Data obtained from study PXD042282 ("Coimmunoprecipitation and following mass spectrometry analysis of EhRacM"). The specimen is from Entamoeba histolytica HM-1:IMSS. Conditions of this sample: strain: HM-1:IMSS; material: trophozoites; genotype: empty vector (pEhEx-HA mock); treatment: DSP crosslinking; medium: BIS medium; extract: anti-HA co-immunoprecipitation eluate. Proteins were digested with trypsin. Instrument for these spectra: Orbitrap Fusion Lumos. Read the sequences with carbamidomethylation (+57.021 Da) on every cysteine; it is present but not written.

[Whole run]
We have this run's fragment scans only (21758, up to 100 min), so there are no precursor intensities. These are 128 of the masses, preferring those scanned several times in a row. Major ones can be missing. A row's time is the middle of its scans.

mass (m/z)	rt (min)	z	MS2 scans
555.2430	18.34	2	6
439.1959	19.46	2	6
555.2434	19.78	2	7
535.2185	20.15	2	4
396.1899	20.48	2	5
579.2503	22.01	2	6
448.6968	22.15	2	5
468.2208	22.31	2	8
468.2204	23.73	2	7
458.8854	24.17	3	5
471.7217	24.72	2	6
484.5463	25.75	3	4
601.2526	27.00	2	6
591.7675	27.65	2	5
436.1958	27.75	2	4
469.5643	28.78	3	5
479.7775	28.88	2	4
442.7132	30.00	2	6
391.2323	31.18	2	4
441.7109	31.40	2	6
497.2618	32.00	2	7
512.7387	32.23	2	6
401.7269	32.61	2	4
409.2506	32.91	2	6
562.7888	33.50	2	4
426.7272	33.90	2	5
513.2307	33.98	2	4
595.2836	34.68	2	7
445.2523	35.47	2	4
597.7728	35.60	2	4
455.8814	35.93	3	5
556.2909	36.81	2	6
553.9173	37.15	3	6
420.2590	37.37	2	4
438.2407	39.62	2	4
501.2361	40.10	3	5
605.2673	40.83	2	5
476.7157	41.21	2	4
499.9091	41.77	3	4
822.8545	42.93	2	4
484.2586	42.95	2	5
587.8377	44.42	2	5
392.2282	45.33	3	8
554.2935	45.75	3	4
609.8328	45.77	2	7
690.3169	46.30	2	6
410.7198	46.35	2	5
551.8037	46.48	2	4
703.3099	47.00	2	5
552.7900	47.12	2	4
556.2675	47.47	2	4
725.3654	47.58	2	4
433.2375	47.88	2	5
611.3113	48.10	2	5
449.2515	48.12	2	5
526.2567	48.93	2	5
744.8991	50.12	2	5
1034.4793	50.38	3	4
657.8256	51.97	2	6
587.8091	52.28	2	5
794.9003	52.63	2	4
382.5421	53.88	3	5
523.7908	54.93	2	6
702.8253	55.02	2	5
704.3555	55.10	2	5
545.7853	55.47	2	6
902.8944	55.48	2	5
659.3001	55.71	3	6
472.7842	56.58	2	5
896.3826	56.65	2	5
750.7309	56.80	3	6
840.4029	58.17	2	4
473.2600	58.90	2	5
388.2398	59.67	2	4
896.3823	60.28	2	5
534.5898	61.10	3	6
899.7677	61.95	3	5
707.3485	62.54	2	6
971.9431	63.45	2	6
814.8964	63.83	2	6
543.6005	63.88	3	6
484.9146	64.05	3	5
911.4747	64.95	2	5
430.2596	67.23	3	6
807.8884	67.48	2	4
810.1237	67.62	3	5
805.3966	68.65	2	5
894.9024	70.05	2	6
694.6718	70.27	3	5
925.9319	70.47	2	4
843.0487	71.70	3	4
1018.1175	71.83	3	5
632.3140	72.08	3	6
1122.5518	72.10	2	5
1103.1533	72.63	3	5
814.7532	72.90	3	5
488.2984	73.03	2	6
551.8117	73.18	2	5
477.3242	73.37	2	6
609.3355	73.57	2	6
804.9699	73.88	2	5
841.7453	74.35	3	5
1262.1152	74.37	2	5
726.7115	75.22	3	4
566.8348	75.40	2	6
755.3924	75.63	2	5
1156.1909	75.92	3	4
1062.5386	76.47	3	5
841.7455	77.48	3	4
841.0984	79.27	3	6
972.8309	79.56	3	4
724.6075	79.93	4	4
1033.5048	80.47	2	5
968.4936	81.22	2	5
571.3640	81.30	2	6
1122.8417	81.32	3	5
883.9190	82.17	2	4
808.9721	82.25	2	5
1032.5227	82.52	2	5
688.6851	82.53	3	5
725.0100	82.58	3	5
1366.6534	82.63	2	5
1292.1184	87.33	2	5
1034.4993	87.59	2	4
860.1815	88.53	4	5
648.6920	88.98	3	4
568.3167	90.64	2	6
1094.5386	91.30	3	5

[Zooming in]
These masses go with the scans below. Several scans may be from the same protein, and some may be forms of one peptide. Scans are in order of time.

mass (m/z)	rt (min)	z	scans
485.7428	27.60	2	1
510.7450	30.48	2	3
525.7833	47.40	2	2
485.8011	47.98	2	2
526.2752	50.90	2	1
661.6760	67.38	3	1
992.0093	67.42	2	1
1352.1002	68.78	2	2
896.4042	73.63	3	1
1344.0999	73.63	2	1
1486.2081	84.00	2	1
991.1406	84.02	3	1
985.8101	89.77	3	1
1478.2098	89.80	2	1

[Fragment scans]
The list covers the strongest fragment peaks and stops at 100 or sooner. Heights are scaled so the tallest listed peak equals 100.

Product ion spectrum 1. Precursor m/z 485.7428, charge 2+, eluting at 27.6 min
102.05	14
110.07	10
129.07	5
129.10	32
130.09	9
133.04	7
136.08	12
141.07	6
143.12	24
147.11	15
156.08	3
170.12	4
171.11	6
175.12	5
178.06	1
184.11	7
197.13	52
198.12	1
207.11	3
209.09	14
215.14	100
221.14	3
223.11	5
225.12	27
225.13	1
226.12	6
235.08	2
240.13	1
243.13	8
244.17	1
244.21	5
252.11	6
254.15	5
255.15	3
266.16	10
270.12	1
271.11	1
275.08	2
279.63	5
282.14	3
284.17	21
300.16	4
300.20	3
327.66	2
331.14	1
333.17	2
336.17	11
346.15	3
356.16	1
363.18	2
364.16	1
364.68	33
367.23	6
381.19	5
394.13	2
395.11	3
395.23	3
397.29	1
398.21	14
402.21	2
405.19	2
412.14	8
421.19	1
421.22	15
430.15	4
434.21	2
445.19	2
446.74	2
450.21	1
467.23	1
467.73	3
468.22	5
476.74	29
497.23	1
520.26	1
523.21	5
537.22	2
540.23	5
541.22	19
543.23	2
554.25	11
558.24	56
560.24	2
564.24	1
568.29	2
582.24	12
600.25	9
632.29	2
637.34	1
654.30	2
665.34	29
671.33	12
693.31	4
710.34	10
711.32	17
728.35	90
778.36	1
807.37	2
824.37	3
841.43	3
Peaks accounted for: 102.05 [a1], 110.07 [H immonium], 129.10 [y1-H2O], 130.09 [y1-NH3], 133.04 [C(cam) immonium], 143.12 [int LG-CO], 147.11 [y1], 171.11 [int LG], 215.14 [a2], 225.12 [b2-H2O], 243.13 [b2], 252.11 [int NH], 266.16 [y2-H2O], 271.11 [y4-NH3++], 275.08 [int CN], 279.63 [y4++], 282.14 [b3-H2O], 284.17 [y2], 300.16 [b3], 327.66 [y5-NH3++], 331.14 [int GLC], 336.17 [y5++], 356.16 [y6-NH3++], 364.68 [y6++], 381.19 [y3-NH3], 395.23 [b4-H2O], 398.21 [y3], 412.14 [int CNH], 421.22 [y7++], 445.19 [int GLCN], 476.74 [precursor-H2O++], 540.23 [y4-H2O], 541.22 [y4-NH3], 558.24 [y4], 654.30 [y5-NH3], 671.33 [y5], 711.32 [y6-NH3], 728.35 [y6], 824.37 [b7], 841.43 [y7]
Peptide call: ELGLCNHK (prob. 0.99)
Source protein: fructose-bisphosphate aldolase (EHI_098570, C4LXD7)

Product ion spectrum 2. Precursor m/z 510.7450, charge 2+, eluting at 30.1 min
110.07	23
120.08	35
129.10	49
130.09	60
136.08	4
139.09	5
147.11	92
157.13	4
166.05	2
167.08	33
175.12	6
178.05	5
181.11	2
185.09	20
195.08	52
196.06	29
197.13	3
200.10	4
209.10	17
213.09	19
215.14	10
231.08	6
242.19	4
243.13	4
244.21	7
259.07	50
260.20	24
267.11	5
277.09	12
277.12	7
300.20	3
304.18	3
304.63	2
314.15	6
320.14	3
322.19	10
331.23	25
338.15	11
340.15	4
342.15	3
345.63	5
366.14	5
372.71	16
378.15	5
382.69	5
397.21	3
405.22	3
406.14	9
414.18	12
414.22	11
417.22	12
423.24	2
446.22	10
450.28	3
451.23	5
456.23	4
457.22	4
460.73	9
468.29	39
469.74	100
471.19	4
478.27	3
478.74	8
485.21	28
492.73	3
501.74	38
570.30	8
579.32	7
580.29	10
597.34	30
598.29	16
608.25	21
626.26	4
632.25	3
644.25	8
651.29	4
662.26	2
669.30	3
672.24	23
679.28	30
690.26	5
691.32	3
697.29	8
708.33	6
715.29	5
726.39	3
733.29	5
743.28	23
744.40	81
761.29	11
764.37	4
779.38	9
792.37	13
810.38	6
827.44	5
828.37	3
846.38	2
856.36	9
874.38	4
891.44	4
Peaks accounted for: 110.07 [H immonium], 120.08 [F immonium], 129.10 [y1-H2O], 130.09 [y1-NH3], 147.11 [y1], 181.11 [int HA-CO], 209.10 [int HA], 213.09 [b2-CH4SO], 242.19 [y2-H2O], 259.07 [b2-H2O], 260.20 [y2], 267.11 [int EH], 277.09 [b2], 277.12 [int FE], 320.14 [int EHA-H2O], 322.19 [int HAI], 331.23 [y3], 338.15 [int EHA], 345.63 [b5++], 372.71 [y6++], 406.14 [b3-H2O], 414.18 [int FEH], 414.22 [y7-CH4SO++], 446.22 [y7++], 450.28 [y4-H2O], 451.23 [int EHAI], 468.29 [y4], 478.74 [precursor-CH4SO++], 485.21 [int FEHA], 501.74 [precursor-H2O++], 579.32 [y5-H2O], 597.34 [y5], 626.26 [b5-CH4SO], 662.26 [a5], 672.24 [b5-H2O], 690.26 [b5], 697.29 [b6-CH4SO], 726.39 [y6-H2O], 733.29 [a6], 743.28 [b6-H2O], 744.40 [y6], 761.29 [b6], 810.38 [b7-CH4SO], 827.44 [y7-CH4SO], 846.38 [a7], 856.36 [b7-H2O], 874.38 [b7], 891.44 [y7]
Peptide call: EM[Oxidation]FEHAIK (prob. 0.99)
Source protein: fructose-bisphosphate aldolase (EHI_098570, C4LXD7)

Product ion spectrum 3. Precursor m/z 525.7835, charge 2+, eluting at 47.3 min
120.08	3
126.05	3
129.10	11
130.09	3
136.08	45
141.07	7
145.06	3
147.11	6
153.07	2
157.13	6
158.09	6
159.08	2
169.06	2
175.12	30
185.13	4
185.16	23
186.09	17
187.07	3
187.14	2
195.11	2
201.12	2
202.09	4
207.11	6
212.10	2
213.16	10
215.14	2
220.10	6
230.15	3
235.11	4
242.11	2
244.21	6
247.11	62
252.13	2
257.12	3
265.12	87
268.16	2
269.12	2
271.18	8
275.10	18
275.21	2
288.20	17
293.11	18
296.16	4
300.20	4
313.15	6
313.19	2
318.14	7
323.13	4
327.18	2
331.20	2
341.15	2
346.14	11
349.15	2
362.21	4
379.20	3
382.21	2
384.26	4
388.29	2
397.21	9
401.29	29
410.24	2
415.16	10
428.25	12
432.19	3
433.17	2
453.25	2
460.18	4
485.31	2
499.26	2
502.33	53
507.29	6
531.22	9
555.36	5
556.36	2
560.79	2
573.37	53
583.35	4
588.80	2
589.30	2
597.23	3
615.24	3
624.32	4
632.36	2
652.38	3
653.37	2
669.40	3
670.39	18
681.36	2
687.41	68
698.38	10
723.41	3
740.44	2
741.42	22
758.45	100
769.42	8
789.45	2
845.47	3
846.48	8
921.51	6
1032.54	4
Peaks accounted for: 136.08 [Y immonium], 158.09 [y1-NH3], 175.12 [y1], 186.09 [int AN], 187.14 [int TL-CO], 207.11 [int YA-CO], 215.14 [int TL], 235.11 [int YA], 257.12 [int ANA], 265.12 [a2], 271.18 [y2-NH3], 275.10 [b2-H2O], 288.20 [y2], 293.11 [b2], 346.14 [b3-H2O], 349.15 [int YAN], 384.26 [y3-NH3], 401.29 [y3], 460.18 [b4-H2O], 485.31 [y4-NH3], 502.33 [y4], 531.22 [b5-H2O], 555.36 [y5-H2O], 573.37 [y5], 669.40 [y6-H2O], 670.39 [y6-NH3], 687.41 [y6], 740.44 [y7-H2O], 741.42 [y7-NH3], 758.45 [y7], 921.51 [y8]
Peptide call: EYANATLLR (prob. 0.99)
Source protein: fructose-bisphosphate aldolase (EHI_098570, C4LXD7)

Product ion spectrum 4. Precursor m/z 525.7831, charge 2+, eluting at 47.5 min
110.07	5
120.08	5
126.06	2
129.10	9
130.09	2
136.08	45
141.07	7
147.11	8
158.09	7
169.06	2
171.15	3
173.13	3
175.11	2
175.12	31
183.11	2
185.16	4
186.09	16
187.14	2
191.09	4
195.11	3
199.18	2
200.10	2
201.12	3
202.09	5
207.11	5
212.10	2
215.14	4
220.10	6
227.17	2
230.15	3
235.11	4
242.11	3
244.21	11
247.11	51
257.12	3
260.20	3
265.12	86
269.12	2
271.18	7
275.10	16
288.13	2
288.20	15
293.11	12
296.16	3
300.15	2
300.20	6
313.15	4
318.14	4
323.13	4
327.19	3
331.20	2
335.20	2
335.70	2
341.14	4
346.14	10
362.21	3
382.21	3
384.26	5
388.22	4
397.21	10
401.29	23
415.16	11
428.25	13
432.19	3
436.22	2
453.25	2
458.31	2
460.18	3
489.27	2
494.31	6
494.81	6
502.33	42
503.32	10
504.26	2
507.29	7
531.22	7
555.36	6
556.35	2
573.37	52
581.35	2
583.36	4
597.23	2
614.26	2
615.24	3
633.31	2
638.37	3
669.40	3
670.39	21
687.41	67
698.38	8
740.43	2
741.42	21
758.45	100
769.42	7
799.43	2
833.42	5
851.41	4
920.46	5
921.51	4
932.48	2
The same precursor as scan 3 and at about the same time. Recurring here: that scan's y1, y2, y3, y4, y5, y6, y7 and y8.
Peaks accounted for: 136.08 [Y immonium], 158.09 [y1-NH3], 175.12 [y1], 186.09 [int AN], 187.14 [int TL-CO], 199.18 [int LL-CO], 207.11 [int YA-CO], 215.14 [int TL], 227.17 [int LL], 235.11 [int YA], 257.12 [int ANA], 265.12 [a2], 271.18 [y2-NH3], 275.10 [b2-H2O], 288.20 [y2], 293.11 [b2], 335.20 [y6-H2O++], 335.70 [y6-NH3++], 346.14 [b3-H2O], 384.26 [y3-NH3], 401.29 [y3], 460.18 [b4-H2O], 502.33 [y4], 531.22 [b5-H2O], 555.36 [y5-H2O], 556.35 [y5-NH3], 573.37 [y5], 669.40 [y6-H2O], 670.39 [y6-NH3], 687.41 [y6], 741.42 [y7-NH3], 758.45 [y7], 921.51 [y8]
Peptide call: EYANATLLR (prob. 0.99)
Source protein: fructose-bisphosphate aldolase (EHI_098570, C4LXD7)
Probably mixed in: MSSLEDEIK [z=2] - 147.11 [y1], 260.20 [y2], 504.26 [y4], 633.31 [y5], 833.42 [y7], 920.46 [y8]

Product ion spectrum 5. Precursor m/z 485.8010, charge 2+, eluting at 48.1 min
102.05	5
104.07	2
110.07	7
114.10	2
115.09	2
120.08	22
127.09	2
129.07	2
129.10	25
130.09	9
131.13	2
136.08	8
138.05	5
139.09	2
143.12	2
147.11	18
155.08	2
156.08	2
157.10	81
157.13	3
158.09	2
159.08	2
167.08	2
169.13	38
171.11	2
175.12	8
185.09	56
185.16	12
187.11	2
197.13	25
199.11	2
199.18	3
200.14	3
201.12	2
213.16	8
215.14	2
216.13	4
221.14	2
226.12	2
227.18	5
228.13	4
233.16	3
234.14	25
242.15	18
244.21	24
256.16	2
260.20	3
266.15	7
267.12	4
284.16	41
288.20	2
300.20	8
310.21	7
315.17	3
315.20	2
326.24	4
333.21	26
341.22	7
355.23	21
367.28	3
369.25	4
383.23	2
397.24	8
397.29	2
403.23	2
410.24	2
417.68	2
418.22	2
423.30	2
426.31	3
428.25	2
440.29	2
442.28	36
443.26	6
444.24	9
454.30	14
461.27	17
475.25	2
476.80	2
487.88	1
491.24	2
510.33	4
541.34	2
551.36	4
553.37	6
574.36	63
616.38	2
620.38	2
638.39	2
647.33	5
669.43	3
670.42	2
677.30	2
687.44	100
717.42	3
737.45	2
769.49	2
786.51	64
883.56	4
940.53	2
Peaks accounted for: 129.10 [y1-H2O], 130.09 [y1-NH3], 147.11 [y1], 157.10 [a2], 167.08 [b2-H2O], 169.13 [int PV-CO], 185.09 [b2], 185.16 [int VI-CO], 187.11 [int VS], 197.13 [int PV], 199.18 [int IL-CO], 200.14 [int QV-CO], 213.16 [int VI], 216.13 [y2-H2O], 227.18 [int IL], 228.13 [int QV], 234.14 [y2], 242.15 [int LQ], 256.16 [a3], 266.15 [b3-H2O], 284.16 [b3], 310.21 [int PVI], 315.17 [int QVS], 315.20 [y3-H2O], 326.24 [int VIL], 333.21 [y3], 341.22 [int LQV], 355.23 [int ILQ], 369.25 [a4], 397.24 [b4], 423.30 [int PVIL], 428.25 [int LQVS], 442.28 [y8++], 443.26 [y4-H2O], 444.24 [y4-NH3], 454.30 [int VILQ], 461.27 [y4], 476.80 [precursor-H2O++], 510.33 [b5], 551.36 [int PVILQ], 574.36 [y5], 620.38 [b6-H2O], 638.39 [b6], 669.43 [y6-H2O], 687.44 [y6], 737.45 [b7], 769.49 [y7-NH3], 786.51 [y7], 883.56 [y8]
Peptide call: SPVILQVSK (prob. 0.99)
Source protein: fructose-bisphosphate aldolase (EHI_098570, C4LXD7)

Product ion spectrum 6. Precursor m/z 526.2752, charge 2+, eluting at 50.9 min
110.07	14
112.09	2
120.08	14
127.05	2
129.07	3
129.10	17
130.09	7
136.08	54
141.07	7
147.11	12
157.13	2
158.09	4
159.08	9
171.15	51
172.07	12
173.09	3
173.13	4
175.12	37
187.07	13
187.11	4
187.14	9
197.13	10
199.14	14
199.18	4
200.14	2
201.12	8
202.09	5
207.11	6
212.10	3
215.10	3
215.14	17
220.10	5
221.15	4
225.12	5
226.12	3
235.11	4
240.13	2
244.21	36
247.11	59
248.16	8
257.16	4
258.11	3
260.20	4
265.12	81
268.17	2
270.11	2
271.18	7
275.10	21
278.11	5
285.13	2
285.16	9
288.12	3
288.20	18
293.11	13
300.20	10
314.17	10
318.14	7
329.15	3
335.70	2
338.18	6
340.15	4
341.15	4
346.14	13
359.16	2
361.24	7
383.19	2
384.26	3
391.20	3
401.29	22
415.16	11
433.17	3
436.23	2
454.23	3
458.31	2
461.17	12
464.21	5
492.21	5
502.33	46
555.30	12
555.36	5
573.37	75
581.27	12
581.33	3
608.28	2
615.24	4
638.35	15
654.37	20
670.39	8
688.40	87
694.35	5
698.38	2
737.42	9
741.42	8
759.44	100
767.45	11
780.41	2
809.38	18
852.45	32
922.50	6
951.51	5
Against scan 3, the neutral mass is about 0.98 Da heavier. The peaks in common include scan 3's b2, y1, y2, y3, y4 and y5. Moved by the same mass: that scan's y6 to 688.40, y7 to 759.44, y8 to 922.50.
Peaks accounted for: 112.09 [R-NH3 immonium], 136.08 [Y immonium], 158.09 [y1-NH3], 159.08 [int AN[Deamidated]-CO], 173.09 [int AT], 175.12 [y1], 187.07 [int AN[Deamidated]], 187.14 [int TL-CO], 197.13 [int TL-H2O], 207.11 [int YA-CO], 215.14 [int TL], 235.11 [int YA], 258.11 [int AN[Deamidated]A], 265.12 [a2], 270.11 [int N[Deamidated]AT-H2O], 271.18 [y2-NH3], 275.10 [b2-H2O], 288.12 [int N[Deamidated]AT], 288.20 [y2], 293.11 [b2], 335.70 [y6-H2O++], 346.14 [b3-H2O], 359.16 [int AN[Deamidated]AT], 384.26 [y3-NH3], 401.29 [y3], 461.17 [b4-H2O], 502.33 [y4], 555.36 [y5-H2O], 573.37 [y5], 670.39 [y6-H2O], 688.40 [y6], 741.42 [y7-H2O], 759.44 [y7], 922.50 [y8]
Peptide call: EYAN[Deamidated]ATLLR (prob. 0.99)
Source protein: fructose-bisphosphate aldolase (EHI_098570, C4LXD7)

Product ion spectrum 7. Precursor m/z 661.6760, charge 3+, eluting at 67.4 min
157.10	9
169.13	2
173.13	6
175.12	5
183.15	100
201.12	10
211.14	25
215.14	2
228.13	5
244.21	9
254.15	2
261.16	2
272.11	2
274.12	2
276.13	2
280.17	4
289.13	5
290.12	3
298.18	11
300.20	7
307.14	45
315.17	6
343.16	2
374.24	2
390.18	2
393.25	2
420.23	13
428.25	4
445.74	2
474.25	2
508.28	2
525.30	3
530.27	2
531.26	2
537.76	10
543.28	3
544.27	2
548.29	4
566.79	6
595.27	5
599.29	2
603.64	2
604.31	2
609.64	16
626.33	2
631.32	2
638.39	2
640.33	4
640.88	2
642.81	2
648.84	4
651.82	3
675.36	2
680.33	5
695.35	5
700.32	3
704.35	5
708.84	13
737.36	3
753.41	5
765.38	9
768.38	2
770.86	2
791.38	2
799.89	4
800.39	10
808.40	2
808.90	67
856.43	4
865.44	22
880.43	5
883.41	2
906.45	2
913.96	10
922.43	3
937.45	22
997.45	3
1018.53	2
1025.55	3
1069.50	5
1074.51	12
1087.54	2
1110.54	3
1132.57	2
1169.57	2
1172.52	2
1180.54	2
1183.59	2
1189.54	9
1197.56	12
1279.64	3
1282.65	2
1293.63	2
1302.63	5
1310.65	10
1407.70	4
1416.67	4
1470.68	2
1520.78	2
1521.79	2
Peaks accounted for: 157.10 [b2], 173.13 [int IS-CO], 183.15 [int PI-CO], 201.12 [int IS], 211.14 [int PI], 228.13 [int LN], 254.15 [b3], 274.12 [int IC], 276.13 [int FQ], 280.17 [int PIS-H2O], 289.13 [y2-H2O], 290.12 [y2-NH3], 298.18 [int PIS], 307.14 [y2], 315.17 [int SLN], 343.16 [int NLD], 390.18 [int NFQ], 420.23 [y3], 428.25 [int ISLN], 525.30 [int PISLN], 530.27 [y4-H2O], 531.26 [y4-NH3], 537.76 [y9++], 548.29 [y4], 595.27 [y10++], 609.64 [y16+++], 638.39 [int PISLNL], 642.81 [y11-H2O++], 651.82 [y11++], 695.35 [y5], 700.32 [y12-NH3++], 708.84 [y12++], 765.38 [y13++], 799.89 [y14-H2O++], 800.39 [y14-NH3++], 808.90 [y14++], 856.43 [y15-H2O++], 865.44 [y15++], 880.43 [y7], 913.96 [y16++], 937.45 [y8], 1074.51 [y9], 1172.52 [y10-NH3], 1189.54 [y10], 1302.63 [y11], 1416.67 [y12]
Peptide call: GVPISLNLDHGANFQICK (prob. 0.99)
Source protein: fructose-bisphosphate aldolase (EHI_098570, C4LXD7)

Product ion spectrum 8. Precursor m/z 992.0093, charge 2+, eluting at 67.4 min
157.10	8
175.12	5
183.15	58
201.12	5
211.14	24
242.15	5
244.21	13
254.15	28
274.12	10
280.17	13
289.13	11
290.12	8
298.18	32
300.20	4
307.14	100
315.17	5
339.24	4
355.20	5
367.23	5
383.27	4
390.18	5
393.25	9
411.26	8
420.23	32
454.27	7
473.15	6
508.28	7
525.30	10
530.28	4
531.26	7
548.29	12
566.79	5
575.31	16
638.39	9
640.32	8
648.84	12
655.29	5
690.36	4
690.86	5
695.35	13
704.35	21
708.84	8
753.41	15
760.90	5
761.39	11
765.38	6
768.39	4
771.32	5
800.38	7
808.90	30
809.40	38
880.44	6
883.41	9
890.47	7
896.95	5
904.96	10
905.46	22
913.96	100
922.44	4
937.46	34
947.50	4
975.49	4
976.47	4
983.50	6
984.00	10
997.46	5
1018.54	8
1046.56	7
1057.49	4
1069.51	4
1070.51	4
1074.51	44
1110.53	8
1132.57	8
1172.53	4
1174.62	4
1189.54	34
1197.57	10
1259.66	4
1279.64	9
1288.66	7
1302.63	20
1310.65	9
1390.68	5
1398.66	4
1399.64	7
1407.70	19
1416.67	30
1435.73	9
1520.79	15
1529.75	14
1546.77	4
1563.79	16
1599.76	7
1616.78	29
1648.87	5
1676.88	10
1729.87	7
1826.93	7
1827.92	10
Same neutral mass as scan 7, in a different charge state and at about the same time. The peaks in common include scan 7's y9, y10, y11, y12, y12++, y13++, y14++ and y16++.
Peaks accounted for: 157.10 [b2], 183.15 [int PI-CO], 201.12 [int IS], 211.14 [int PI], 242.15 [int QI], 254.15 [b3], 274.12 [int IC], 280.17 [int PIS-H2O], 289.13 [y2-H2O], 290.12 [y2-NH3], 298.18 [int PIS], 307.14 [y2], 315.17 [int SLN], 339.24 [a4], 367.23 [b4], 390.18 [int NFQ], 411.26 [int PISL], 420.23 [y3], 454.27 [b5], 525.30 [int PISLN], 530.28 [y4-H2O], 531.26 [y4-NH3], 548.29 [y4], 638.39 [int PISLNL], 695.35 [y5], 708.84 [y12++], 765.38 [y13++], 800.38 [y14-NH3++], 808.90 [y14++], 809.40 [y6], 880.44 [y7], 904.96 [y16-H2O++], 905.46 [y16-NH3++], 913.96 [y16++], 937.46 [y8], 983.50 [precursor-NH3++], 984.00 [precursor-NH3++ isotope], 1046.56 [b10], 1057.49 [y9-NH3], 1074.51 [y9], 1172.53 [y10-NH3], 1174.62 [b12], 1189.54 [y10], 1288.66 [b13], 1302.63 [y11], 1398.66 [y12-H2O], 1399.64 [y12-NH3], 1416.67 [y12], 1435.73 [b14], 1529.75 [y13], 1546.77 [b15-NH3], 1563.79 [b15], 1599.76 [y14-NH3], 1616.78 [y14], 1648.87 [a16], 1676.88 [b16], 1729.87 [y15], 1826.93 [y16], 1827.92 [y16 isotope]
Peptide call: GVPISLNLDHGANFQICK (prob. 0.99)
Source protein: fructose-bisphosphate aldolase (EHI_098570, C4LXD7)

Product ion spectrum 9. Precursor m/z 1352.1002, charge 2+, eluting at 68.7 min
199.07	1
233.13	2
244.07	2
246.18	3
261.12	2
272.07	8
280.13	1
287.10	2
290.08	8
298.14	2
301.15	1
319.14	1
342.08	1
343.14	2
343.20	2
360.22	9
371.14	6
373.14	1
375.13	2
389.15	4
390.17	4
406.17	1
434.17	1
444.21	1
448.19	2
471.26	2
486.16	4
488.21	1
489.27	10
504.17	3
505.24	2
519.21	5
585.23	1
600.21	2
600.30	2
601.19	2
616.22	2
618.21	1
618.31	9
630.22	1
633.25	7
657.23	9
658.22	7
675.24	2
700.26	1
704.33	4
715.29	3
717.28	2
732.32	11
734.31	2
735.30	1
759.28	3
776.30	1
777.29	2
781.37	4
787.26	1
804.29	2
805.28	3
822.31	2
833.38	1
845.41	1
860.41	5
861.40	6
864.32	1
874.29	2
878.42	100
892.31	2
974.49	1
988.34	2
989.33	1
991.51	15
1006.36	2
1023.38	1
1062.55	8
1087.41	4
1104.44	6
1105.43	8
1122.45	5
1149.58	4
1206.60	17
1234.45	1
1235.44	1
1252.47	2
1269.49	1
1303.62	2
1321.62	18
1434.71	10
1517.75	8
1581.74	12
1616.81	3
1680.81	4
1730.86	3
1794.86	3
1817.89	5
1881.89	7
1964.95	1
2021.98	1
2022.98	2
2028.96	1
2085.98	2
Peaks accounted for: 233.13 [int PY-CO], 246.18 [y2], 261.12 [int PY], 272.07 [b2-H2O], 287.10 [int DNG], 290.08 [b2], 301.15 [int SNV], 319.14 [int NGF], 343.20 [y3-NH3], 360.22 [y3], 371.14 [b3-H2O], 373.14 [int EEN], 375.13 [int CVD], 389.15 [b3], 390.17 [int PYE], 406.17 [int NGFS], 434.17 [int DNGF], 448.19 [int SNVM[Oxidation]], 471.26 [y4-H2O], 486.16 [b4-H2O], 489.27 [y4], 504.17 [b4], 519.21 [int PYEE], 600.21 [b5-H2O], 600.30 [y5-H2O], 601.19 [b5-NH3], 618.21 [b5], 618.31 [y5], 633.25 [int PYEEN], 657.23 [b6-H2O], 658.22 [b6-NH3], 675.24 [b6], 732.32 [int PYEENV], 781.37 [y6], 804.29 [b7-H2O], 805.28 [b7-NH3], 822.31 [b7], 860.41 [y7-H2O], 861.40 [y7-NH3], 878.42 [y7], 892.31 [b8-NH3], 974.49 [y8-NH3], 991.51 [y8], 1006.36 [b9-NH3], 1023.38 [b9], 1062.55 [y9], 1104.44 [b10-H2O], 1105.43 [b10-NH3], 1122.45 [b10], 1149.58 [y10], 1206.60 [y11], 1252.47 [b11-NH3], 1269.49 [b11], 1303.62 [y12-H2O], 1321.62 [y12], 1434.71 [y13], 1517.75 [y14-CH4SO], 1581.74 [y14], 1616.81 [y15-CH4SO], 1680.81 [y15], 1730.86 [y16-CH4SO], 1794.86 [y16], 1817.89 [y17-CH4SO], 1881.89 [y17], 1964.95 [y18-CH4SO], 2021.98 [y19-CH4SO], 2022.98 [y19-CH4SO isotope], 2028.96 [y18], 2085.98 [y19]
Peptide call: ECVDNGFSNVM[Oxidation]IDGSALPYEENVK (prob. 0.99)
Source protein: fructose-bisphosphate aldolase (EHI_098570, C4LXD7)

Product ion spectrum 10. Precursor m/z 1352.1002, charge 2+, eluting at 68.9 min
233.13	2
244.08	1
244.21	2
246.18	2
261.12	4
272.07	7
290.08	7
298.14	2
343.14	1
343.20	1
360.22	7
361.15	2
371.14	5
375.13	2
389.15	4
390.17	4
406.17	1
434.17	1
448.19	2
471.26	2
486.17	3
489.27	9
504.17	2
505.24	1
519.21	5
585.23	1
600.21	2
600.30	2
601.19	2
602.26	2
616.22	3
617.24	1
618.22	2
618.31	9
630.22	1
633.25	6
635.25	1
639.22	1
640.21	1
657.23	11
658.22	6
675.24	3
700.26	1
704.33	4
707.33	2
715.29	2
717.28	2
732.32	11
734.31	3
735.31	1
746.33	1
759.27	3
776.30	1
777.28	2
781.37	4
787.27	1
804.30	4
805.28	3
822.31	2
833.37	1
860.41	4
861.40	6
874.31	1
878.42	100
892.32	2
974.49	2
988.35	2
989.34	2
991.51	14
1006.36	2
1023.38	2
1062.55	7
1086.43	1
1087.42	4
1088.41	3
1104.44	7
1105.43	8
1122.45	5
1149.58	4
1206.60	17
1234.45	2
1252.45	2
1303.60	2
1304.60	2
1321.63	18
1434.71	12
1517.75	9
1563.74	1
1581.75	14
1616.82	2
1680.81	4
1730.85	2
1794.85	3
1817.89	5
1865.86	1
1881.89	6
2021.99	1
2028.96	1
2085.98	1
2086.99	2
Same precursor as scan 9 and at about the same time. Recurring here: that scan's y12, y13, y14, y15, y16, y17, y18 and y19.
Peaks accounted for: 233.13 [int PY-CO], 246.18 [y2], 261.12 [int PY], 272.07 [b2-H2O], 290.08 [b2], 343.20 [y3-NH3], 360.22 [y3], 361.15 [a3], 371.14 [b3-H2O], 375.13 [int CVD], 389.15 [b3], 390.17 [int PYE], 406.17 [int NGFS], 434.17 [int DNGF], 448.19 [int SNVM[Oxidation]], 471.26 [y4-H2O], 486.17 [b4-H2O], 489.27 [y4], 504.17 [b4], 519.21 [int PYEE], 600.21 [b5-H2O], 600.30 [y5-H2O], 601.19 [b5-NH3], 618.22 [b5], 618.31 [y5], 633.25 [int PYEEN], 657.23 [b6-H2O], 658.22 [b6-NH3], 675.24 [b6], 732.32 [int PYEENV], 781.37 [y6], 804.30 [b7-H2O], 805.28 [b7-NH3], 822.31 [b7], 860.41 [y7-H2O], 861.40 [y7-NH3], 878.42 [y7], 892.32 [b8-NH3], 974.49 [y8-NH3], 991.51 [y8], 1006.36 [b9-NH3], 1023.38 [b9], 1062.55 [y9], 1104.44 [b10-H2O], 1105.43 [b10-NH3], 1122.45 [b10], 1149.58 [y10], 1206.60 [y11], 1252.45 [b11-NH3], 1303.60 [y12-H2O], 1304.60 [y12-NH3], 1321.63 [y12], 1434.71 [y13], 1517.75 [y14-CH4SO], 1563.74 [y14-H2O], 1581.75 [y14], 1616.82 [y15-CH4SO], 1680.81 [y15], 1730.85 [y16-CH4SO], 1794.85 [y16], 1817.89 [y17-CH4SO], 1881.89 [y17], 2021.99 [y19-CH4SO], 2028.96 [y18], 2085.98 [y19], 2086.99 [y19 isotope]
Peptide call: ECVDNGFSNVM[Oxidation]IDGSALPYEENVK (prob. 0.99)
Source protein: fructose-bisphosphate aldolase (EHI_098570, C4LXD7)

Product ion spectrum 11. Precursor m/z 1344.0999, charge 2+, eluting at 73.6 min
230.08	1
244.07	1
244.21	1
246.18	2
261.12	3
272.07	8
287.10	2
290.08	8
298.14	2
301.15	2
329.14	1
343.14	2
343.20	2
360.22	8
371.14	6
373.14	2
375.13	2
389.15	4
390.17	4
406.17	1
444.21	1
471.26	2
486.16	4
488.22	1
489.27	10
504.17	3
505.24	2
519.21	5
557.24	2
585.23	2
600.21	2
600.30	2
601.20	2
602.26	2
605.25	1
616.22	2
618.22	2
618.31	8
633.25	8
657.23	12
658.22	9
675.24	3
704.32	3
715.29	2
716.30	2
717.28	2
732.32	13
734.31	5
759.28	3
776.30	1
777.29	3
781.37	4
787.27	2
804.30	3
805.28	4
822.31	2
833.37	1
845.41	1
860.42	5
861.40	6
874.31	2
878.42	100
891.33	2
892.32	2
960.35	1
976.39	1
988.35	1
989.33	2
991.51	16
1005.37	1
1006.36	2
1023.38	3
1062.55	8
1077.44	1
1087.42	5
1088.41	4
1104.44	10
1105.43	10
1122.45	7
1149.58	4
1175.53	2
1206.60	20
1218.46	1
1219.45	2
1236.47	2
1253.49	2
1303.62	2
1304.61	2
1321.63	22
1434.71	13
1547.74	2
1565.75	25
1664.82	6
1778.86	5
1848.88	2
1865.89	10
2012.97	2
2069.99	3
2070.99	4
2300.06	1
Compared with scan 9, the neutral mass is about 16.00 Da lighter. Recurring here: that scan's y6, y7, y8, y9, y10, y11, y12 and y13. Moved by the same mass: that scan's b11 to 1253.49, y14 to 1565.75, y15 to 1664.82, y16 to 1778.86, y17 to 1865.89.
Peaks accounted for: 230.08 [int DN], 246.18 [y2], 261.12 [int PY], 272.07 [b2-H2O], 287.10 [int DNG], 290.08 [b2], 301.15 [int SNV], 329.14 [int VDN], 343.20 [y3-NH3], 360.22 [y3], 371.14 [b3-H2O], 373.14 [int EEN], 375.13 [int CVD], 389.15 [b3], 390.17 [int PYE], 406.17 [int NGFS], 471.26 [y4-H2O], 486.16 [b4-H2O], 489.27 [y4], 504.17 [b4], 519.21 [int PYEE], 600.21 [b5-H2O], 600.30 [y5-H2O], 601.20 [b5-NH3], 618.22 [b5], 618.31 [y5], 633.25 [int PYEEN], 657.23 [b6-H2O], 658.22 [b6-NH3], 675.24 [b6], 732.32 [int PYEENV], 781.37 [y6], 804.30 [b7-H2O], 805.28 [b7-NH3], 822.31 [b7], 860.42 [y7-H2O], 861.40 [y7-NH3], 878.42 [y7], 891.33 [b8-H2O], 892.32 [b8-NH3], 991.51 [y8], 1005.37 [b9-H2O], 1006.36 [b9-NH3], 1023.38 [b9], 1062.55 [y9], 1104.44 [b10-H2O], 1105.43 [b10-NH3], 1122.45 [b10], 1149.58 [y10], 1206.60 [y11], 1236.47 [b11-NH3], 1253.49 [b11], 1303.62 [y12-H2O], 1304.61 [y12-NH3], 1321.63 [y12], 1434.71 [y13], 1547.74 [y14-H2O], 1565.75 [y14], 1664.82 [y15], 1778.86 [y16], 1848.88 [y17-NH3], 1865.89 [y17], 2012.97 [y18], 2069.99 [y19], 2070.99 [y19 isotope]
Peptide call: ECVDNGFSNVMIDGSALPYEENVK (prob. 0.99)
Source protein: fructose-bisphosphate aldolase (EHI_098570, C4LXD7)

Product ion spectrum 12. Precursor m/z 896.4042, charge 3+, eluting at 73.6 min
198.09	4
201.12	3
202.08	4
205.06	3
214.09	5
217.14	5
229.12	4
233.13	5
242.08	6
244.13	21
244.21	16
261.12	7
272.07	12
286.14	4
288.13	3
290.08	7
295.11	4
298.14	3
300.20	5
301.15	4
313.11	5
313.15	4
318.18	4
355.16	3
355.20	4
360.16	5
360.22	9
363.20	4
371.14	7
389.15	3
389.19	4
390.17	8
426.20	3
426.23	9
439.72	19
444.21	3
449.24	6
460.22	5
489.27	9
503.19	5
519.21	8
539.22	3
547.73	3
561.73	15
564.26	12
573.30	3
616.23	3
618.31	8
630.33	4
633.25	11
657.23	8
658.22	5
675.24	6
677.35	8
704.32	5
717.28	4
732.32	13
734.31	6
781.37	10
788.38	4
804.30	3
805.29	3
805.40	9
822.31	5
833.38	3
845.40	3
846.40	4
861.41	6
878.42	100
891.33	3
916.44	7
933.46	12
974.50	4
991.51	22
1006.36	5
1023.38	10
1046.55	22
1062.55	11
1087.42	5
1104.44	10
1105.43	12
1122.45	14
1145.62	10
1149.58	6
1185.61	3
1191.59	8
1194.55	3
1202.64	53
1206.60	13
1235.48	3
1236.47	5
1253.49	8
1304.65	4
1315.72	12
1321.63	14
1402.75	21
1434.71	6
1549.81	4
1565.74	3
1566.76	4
Same neutral mass as scan 11, in a different charge state and at about the same time. Shared peaks include that scan's y7, y8, y9, y10, y11, y12, y13 and y14.
Peaks accounted for: 201.12 [int ID-CO], 202.08 [int SN], 229.12 [int ID], 233.13 [int PY-CO], 261.12 [int PY], 272.07 [b2-H2O], 286.14 [int IDG], 290.08 [b2], 301.15 [int SNV], 360.16 [int MID], 360.22 [y3], 371.14 [b3-H2O], 389.15 [b3], 390.17 [int PYE], 439.72 [y7++], 489.27 [y4], 519.21 [int PYEE], 618.31 [y5], 633.25 [int PYEEN], 657.23 [b6-H2O], 658.22 [b6-NH3], 675.24 [b6], 732.32 [int PYEENV], 781.37 [y6], 804.30 [b7-H2O], 805.29 [b7-NH3], 822.31 [b7], 878.42 [y7], 891.33 [b8-H2O], 991.51 [y8], 1006.36 [b9-NH3], 1023.38 [b9], 1062.55 [y9], 1104.44 [b10-H2O], 1105.43 [b10-NH3], 1122.45 [b10], 1149.58 [y10], 1206.60 [y11], 1235.48 [b11-H2O], 1236.47 [b11-NH3], 1253.49 [b11], 1321.63 [y12], 1434.71 [y13], 1565.74 [y14], 1566.76 [y14 isotope]
Peptide call: ECVDNGFSNVMIDGSALPYEENVK (prob. 0.99)
Source protein: fructose-bisphosphate aldolase (EHI_098570, C4LXD7)
Probably mixed in: TAAFSIGVLQQIDTNSK [z=2] - 244.13 [b3], 449.24 [y4], 564.26 [y5], 677.35 [y6], 805.40 [y7], 933.46 [y8], 1046.55 [y9], 1145.62 [y10], 1202.64 [y11], 1315.72 [y12], 1402.75 [y13], 1549.81 [y14]

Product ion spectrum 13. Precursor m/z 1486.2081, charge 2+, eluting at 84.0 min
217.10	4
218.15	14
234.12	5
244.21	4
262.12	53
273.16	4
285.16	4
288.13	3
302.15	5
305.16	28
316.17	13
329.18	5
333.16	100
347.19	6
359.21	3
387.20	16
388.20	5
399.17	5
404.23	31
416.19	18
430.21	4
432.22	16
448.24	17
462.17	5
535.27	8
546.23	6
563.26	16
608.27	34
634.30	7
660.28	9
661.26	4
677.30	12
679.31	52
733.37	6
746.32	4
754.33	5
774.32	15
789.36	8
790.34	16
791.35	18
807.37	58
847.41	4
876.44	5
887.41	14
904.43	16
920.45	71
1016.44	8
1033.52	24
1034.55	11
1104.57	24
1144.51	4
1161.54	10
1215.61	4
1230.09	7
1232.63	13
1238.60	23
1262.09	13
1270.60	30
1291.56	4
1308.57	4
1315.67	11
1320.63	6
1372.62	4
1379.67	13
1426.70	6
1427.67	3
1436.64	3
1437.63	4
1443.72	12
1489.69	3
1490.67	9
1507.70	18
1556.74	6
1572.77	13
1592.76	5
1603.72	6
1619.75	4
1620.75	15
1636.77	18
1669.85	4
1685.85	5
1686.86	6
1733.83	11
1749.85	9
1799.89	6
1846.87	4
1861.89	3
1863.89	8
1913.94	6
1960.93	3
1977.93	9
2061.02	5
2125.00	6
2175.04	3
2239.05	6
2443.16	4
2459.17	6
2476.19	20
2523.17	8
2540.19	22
Peaks accounted for: 218.15 [y2], 234.12 [a3], 262.12 [b3], 302.15 [int PGF], 305.16 [a4], 329.18 [y3-H2O], 333.16 [b4], 347.19 [y3], 404.23 [a5], 416.19 [int PGFN], 432.22 [b5], 448.24 [y4], 462.17 [int ACTE], 563.26 [int PGFNF], 608.27 [y5], 677.30 [int PGFNFN], 679.31 [y6], 733.37 [b8], 789.36 [y7-H2O], 790.34 [y7-NH3], 807.37 [y7], 847.41 [b9], 920.45 [y8], 1104.57 [y10], 1215.61 [y11-NH3], 1232.63 [y11], 1238.60 [y22-CH4SO++], 1262.09 [y22-NH3++], 1270.60 [y22++], 1315.67 [y12-CH4SO], 1379.67 [y12], 1443.72 [y13-CH4SO], 1572.77 [y14-CH4SO], 1592.76 [b15], 1619.75 [y14-NH3], 1636.77 [y14], 1685.85 [y15-CH4SO], 1686.86 [y15-CH4SO isotope], 1749.85 [y15], 1799.89 [y16-CH4SO], 1846.87 [y16-NH3], 1863.89 [y16], 1913.94 [y17-CH4SO], 1977.93 [y17], 2061.02 [y18-CH4SO], 2125.00 [y18], 2175.04 [y19-CH4SO], 2239.05 [y19], 2443.16 [y21], 2476.19 [y22-CH4SO], 2523.17 [y22-NH3], 2540.19 [y22]
Peptide call: GGFAVPGFNFNNLEQM[Oxidation]QAIIQACTEAK (prob. 0.99)
Source protein: fructose-bisphosphate aldolase (EHI_098570, C4LXD7)

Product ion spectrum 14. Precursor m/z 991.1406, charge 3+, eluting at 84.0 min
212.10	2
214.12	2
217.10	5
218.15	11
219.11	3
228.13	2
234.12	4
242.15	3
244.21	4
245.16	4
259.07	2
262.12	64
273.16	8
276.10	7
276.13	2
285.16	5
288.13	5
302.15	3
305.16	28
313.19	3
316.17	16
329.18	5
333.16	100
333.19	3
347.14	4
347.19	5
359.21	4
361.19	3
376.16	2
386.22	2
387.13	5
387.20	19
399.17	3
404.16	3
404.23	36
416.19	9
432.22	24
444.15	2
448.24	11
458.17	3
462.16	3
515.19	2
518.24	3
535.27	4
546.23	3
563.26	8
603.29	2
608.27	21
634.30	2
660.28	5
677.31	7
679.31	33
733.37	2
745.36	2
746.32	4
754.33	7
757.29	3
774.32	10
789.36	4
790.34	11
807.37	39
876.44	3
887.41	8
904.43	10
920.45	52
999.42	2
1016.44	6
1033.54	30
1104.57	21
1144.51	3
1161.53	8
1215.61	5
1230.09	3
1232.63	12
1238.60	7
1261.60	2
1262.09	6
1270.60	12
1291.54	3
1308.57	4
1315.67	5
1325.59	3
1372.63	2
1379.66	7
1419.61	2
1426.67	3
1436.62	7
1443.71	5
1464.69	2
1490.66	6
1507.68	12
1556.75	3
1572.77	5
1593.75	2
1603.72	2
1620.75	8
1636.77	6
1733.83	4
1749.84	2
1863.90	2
The same neutral mass as scan 13, in a different charge state and at about the same time. Recurring here: that scan's y8, y10, y11, y12, y14, y15, y16 and y22++.
Peaks accounted for: 218.15 [y2], 219.11 [int FA], 228.13 [int NL], 234.12 [a3], 242.15 [int IQ], 262.12 [b3], 276.10 [int QM[Oxidation]], 276.13 [int GFA], 302.15 [int PGF], 305.16 [a4], 313.19 [int QAI], 329.18 [y3-H2O], 333.16 [b4], 347.14 [int M[Oxidation]QA], 347.19 [y3], 376.16 [int NFN], 404.16 [int QM[Oxidation]Q], 404.23 [a5], 416.19 [int PGFN], 432.22 [b5], 448.24 [y4], 462.16 [int ACTE], 563.26 [int PGFNF], 608.27 [y5], 677.31 [int PGFNFN], 679.31 [y6], 733.37 [b8], 745.36 [y13-H2O++], 789.36 [y7-H2O], 790.34 [y7-NH3], 807.37 [y7], 920.45 [y8], 1033.54 [y9], 1104.57 [y10], 1215.61 [y11-NH3], 1232.63 [y11], 1238.60 [y22-CH4SO++], 1261.60 [y22-H2O++], 1262.09 [y22-NH3++], 1270.60 [y22++], 1315.67 [y12-CH4SO], 1379.66 [y12], 1464.69 [b14], 1572.77 [y14-CH4SO], 1636.77 [y14], 1749.84 [y15], 1863.90 [y16]
Peptide call: GGFAVPGFNFNNLEQM[Oxidation]QAIIQACTEAK (prob. 0.99)
Source protein: fructose-bisphosphate aldolase (EHI_098570, C4LXD7)

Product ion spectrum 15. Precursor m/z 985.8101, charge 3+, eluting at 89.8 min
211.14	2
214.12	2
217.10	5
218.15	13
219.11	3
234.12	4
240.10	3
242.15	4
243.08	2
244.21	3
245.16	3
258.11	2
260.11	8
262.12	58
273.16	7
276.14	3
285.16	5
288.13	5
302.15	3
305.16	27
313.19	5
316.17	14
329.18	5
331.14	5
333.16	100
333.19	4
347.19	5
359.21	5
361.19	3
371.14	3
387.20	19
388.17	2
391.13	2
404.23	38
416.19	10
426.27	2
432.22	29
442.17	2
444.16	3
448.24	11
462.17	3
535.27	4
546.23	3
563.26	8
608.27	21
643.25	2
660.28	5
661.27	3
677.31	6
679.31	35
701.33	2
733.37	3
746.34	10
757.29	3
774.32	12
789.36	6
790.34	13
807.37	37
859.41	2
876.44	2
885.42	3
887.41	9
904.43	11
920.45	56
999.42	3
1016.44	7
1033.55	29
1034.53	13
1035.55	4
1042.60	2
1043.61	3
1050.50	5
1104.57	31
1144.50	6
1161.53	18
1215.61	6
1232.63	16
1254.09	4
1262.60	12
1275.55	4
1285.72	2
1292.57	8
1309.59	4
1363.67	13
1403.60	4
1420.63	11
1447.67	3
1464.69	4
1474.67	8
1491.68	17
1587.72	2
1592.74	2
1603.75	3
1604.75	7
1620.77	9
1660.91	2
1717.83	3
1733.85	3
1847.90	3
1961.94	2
Relative to scan 14, this peptide measures about 15.99 Da lighter. The peaks in common include that scan's y3, y4, y5, y6, y7, y8, y10 and y11. Moved by the same mass, divided by the ion's charge: scan 14's y12 to 1363.67, y14 to 1620.77, y15 to 1733.85, y16 to 1847.90, y22++ to 1262.60.
Peaks accounted for: 218.15 [y2], 219.11 [int FA], 234.12 [a3], 240.10 [int EQ-H2O], 242.15 [int IQ], 258.11 [int EQ], 260.11 [int QM], 262.12 [b3], 276.14 [int GFA], 302.15 [int PGF], 305.16 [a4], 313.19 [int QAI], 329.18 [y3-H2O], 331.14 [int MQA], 333.16 [b4], 347.19 [y3], 388.17 [int QMQ], 391.13 [int CTE], 404.23 [a5], 416.19 [int PGFN], 426.27 [int QAII], 432.22 [b5], 448.24 [y4], 462.17 [int ACTE], 563.26 [int PGFNF], 608.27 [y5], 677.31 [int PGFNFN], 679.31 [y6], 733.37 [b8], 789.36 [y7-H2O], 790.34 [y7-NH3], 807.37 [y7], 920.45 [y8], 1104.57 [y10], 1215.61 [y11-NH3], 1232.63 [y11], 1254.09 [y22-NH3++], 1262.60 [y22++], 1363.67 [y12], 1447.67 [b14-NH3], 1464.69 [b14], 1592.74 [b15], 1603.75 [y14-NH3], 1620.77 [y14], 1733.85 [y15], 1847.90 [y16], 1961.94 [y17]
Peptide call: GGFAVPGFNFNNLEQMQAIIQACTEAK (prob. 0.99)
Source protein: fructose-bisphosphate aldolase (EHI_098570, C4LXD7)

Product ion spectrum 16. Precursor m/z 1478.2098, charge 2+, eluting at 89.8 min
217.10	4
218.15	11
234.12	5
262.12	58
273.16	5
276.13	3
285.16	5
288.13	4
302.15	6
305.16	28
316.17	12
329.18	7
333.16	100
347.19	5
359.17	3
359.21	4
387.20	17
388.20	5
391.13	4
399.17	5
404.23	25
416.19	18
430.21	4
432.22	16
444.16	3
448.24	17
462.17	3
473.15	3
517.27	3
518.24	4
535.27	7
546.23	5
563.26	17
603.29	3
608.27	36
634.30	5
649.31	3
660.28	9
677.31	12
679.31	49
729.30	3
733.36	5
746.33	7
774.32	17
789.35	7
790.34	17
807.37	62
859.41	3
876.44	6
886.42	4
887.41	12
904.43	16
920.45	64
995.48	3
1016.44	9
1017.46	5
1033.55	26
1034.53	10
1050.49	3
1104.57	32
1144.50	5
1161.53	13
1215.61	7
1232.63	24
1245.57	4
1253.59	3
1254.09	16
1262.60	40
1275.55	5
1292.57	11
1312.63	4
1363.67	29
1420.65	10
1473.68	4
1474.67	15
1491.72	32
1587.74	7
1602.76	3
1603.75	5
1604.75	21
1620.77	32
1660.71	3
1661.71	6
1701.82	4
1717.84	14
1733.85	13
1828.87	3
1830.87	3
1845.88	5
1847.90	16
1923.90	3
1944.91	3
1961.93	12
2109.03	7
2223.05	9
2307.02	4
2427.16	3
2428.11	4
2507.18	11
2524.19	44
The same neutral mass as scan 15, in a different charge state and at about the same time. Recurring here: scan 15's y10, y11, y12, y14, y15, y16, y17 and y22++.
Peaks accounted for: 218.15 [y2], 234.12 [a3], 262.12 [b3], 276.13 [int GFA], 302.15 [int PGF], 305.16 [a4], 329.18 [y3-H2O], 333.16 [b4], 347.19 [y3], 391.13 [int CTE], 404.23 [a5], 416.19 [int PGFN], 432.22 [b5], 448.24 [y4], 462.17 [int ACTE], 563.26 [int PGFNF], 608.27 [y5], 677.31 [int PGFNFN], 679.31 [y6], 733.36 [b8], 789.35 [y7-H2O], 790.34 [y7-NH3], 807.37 [y7], 920.45 [y8], 1104.57 [y10], 1215.61 [y11-NH3], 1232.63 [y11], 1253.59 [y22-H2O++], 1254.09 [y22-NH3++], 1262.60 [y22++], 1363.67 [y12], 1491.72 [y13], 1602.76 [y14-H2O], 1603.75 [y14-NH3], 1620.77 [y14], 1733.85 [y15], 1830.87 [y16-NH3], 1847.90 [y16], 1944.91 [y17-NH3], 1961.93 [y17], 2223.05 [y19], 2427.16 [y21], 2507.18 [y22-NH3], 2524.19 [y22]
Peptide call: GGFAVPGFNFNNLEQMQAIIQACTEAK (prob. 0.99)
Source protein: fructose-bisphosphate aldolase (EHI_098570, C4LXD7)

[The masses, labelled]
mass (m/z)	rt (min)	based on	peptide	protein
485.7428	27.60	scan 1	ELGLCNHK	fructose-bisphosphate aldolase (C4LXD7)
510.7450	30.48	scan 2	EM[Oxidation]FEHAIK	fructose-bisphosphate aldolase (C4LXD7)
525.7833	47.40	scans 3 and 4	EYANATLLR	fructose-bisphosphate aldolase (C4LXD7)
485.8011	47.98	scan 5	SPVILQVSK	fructose-bisphosphate aldolase (C4LXD7)
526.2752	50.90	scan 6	EYAN[Deamidated]ATLLR	fructose-bisphosphate aldolase (C4LXD7)
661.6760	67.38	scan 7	GVPISLNLDHGANFQICK	fructose-bisphosphate aldolase (C4LXD7)
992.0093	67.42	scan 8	GVPISLNLDHGANFQICK	fructose-bisphosphate aldolase (C4LXD7)
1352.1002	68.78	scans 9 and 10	ECVDNGFSNVM[Oxidation]IDGSALPYEENVK	fructose-bisphosphate aldolase (C4LXD7)
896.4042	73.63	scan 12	ECVDNGFSNVMIDGSALPYEENVK	fructose-bisphosphate aldolase (C4LXD7)
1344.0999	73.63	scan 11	ECVDNGFSNVMIDGSALPYEENVK	fructose-bisphosphate aldolase (C4LXD7)
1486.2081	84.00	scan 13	GGFAVPGFNFNNLEQM[Oxidation]QAIIQACTEAK	fructose-bisphosphate aldolase (C4LXD7)
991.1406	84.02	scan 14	GGFAVPGFNFNNLEQM[Oxidation]QAIIQACTEAK	fructose-bisphosphate aldolase (C4LXD7)
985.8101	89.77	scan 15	GGFAVPGFNFNNLEQMQAIIQACTEAK	fructose-bisphosphate aldolase (C4LXD7)
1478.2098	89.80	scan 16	GGFAVPGFNFNNLEQMQAIIQACTEAK	fructose-bisphosphate aldolase (C4LXD7)

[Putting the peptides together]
- Scans 1, 2, 3, 4, 5, 6, 7, 8, 9, 10, 11, 12, 13, 14, 15 and 16: 7 peptides of fructose-bisphosphate aldolase (EHI_098570, C4LXD7). These scans cover residues 10-61, 65-73 and 92-133 of its 330 residues.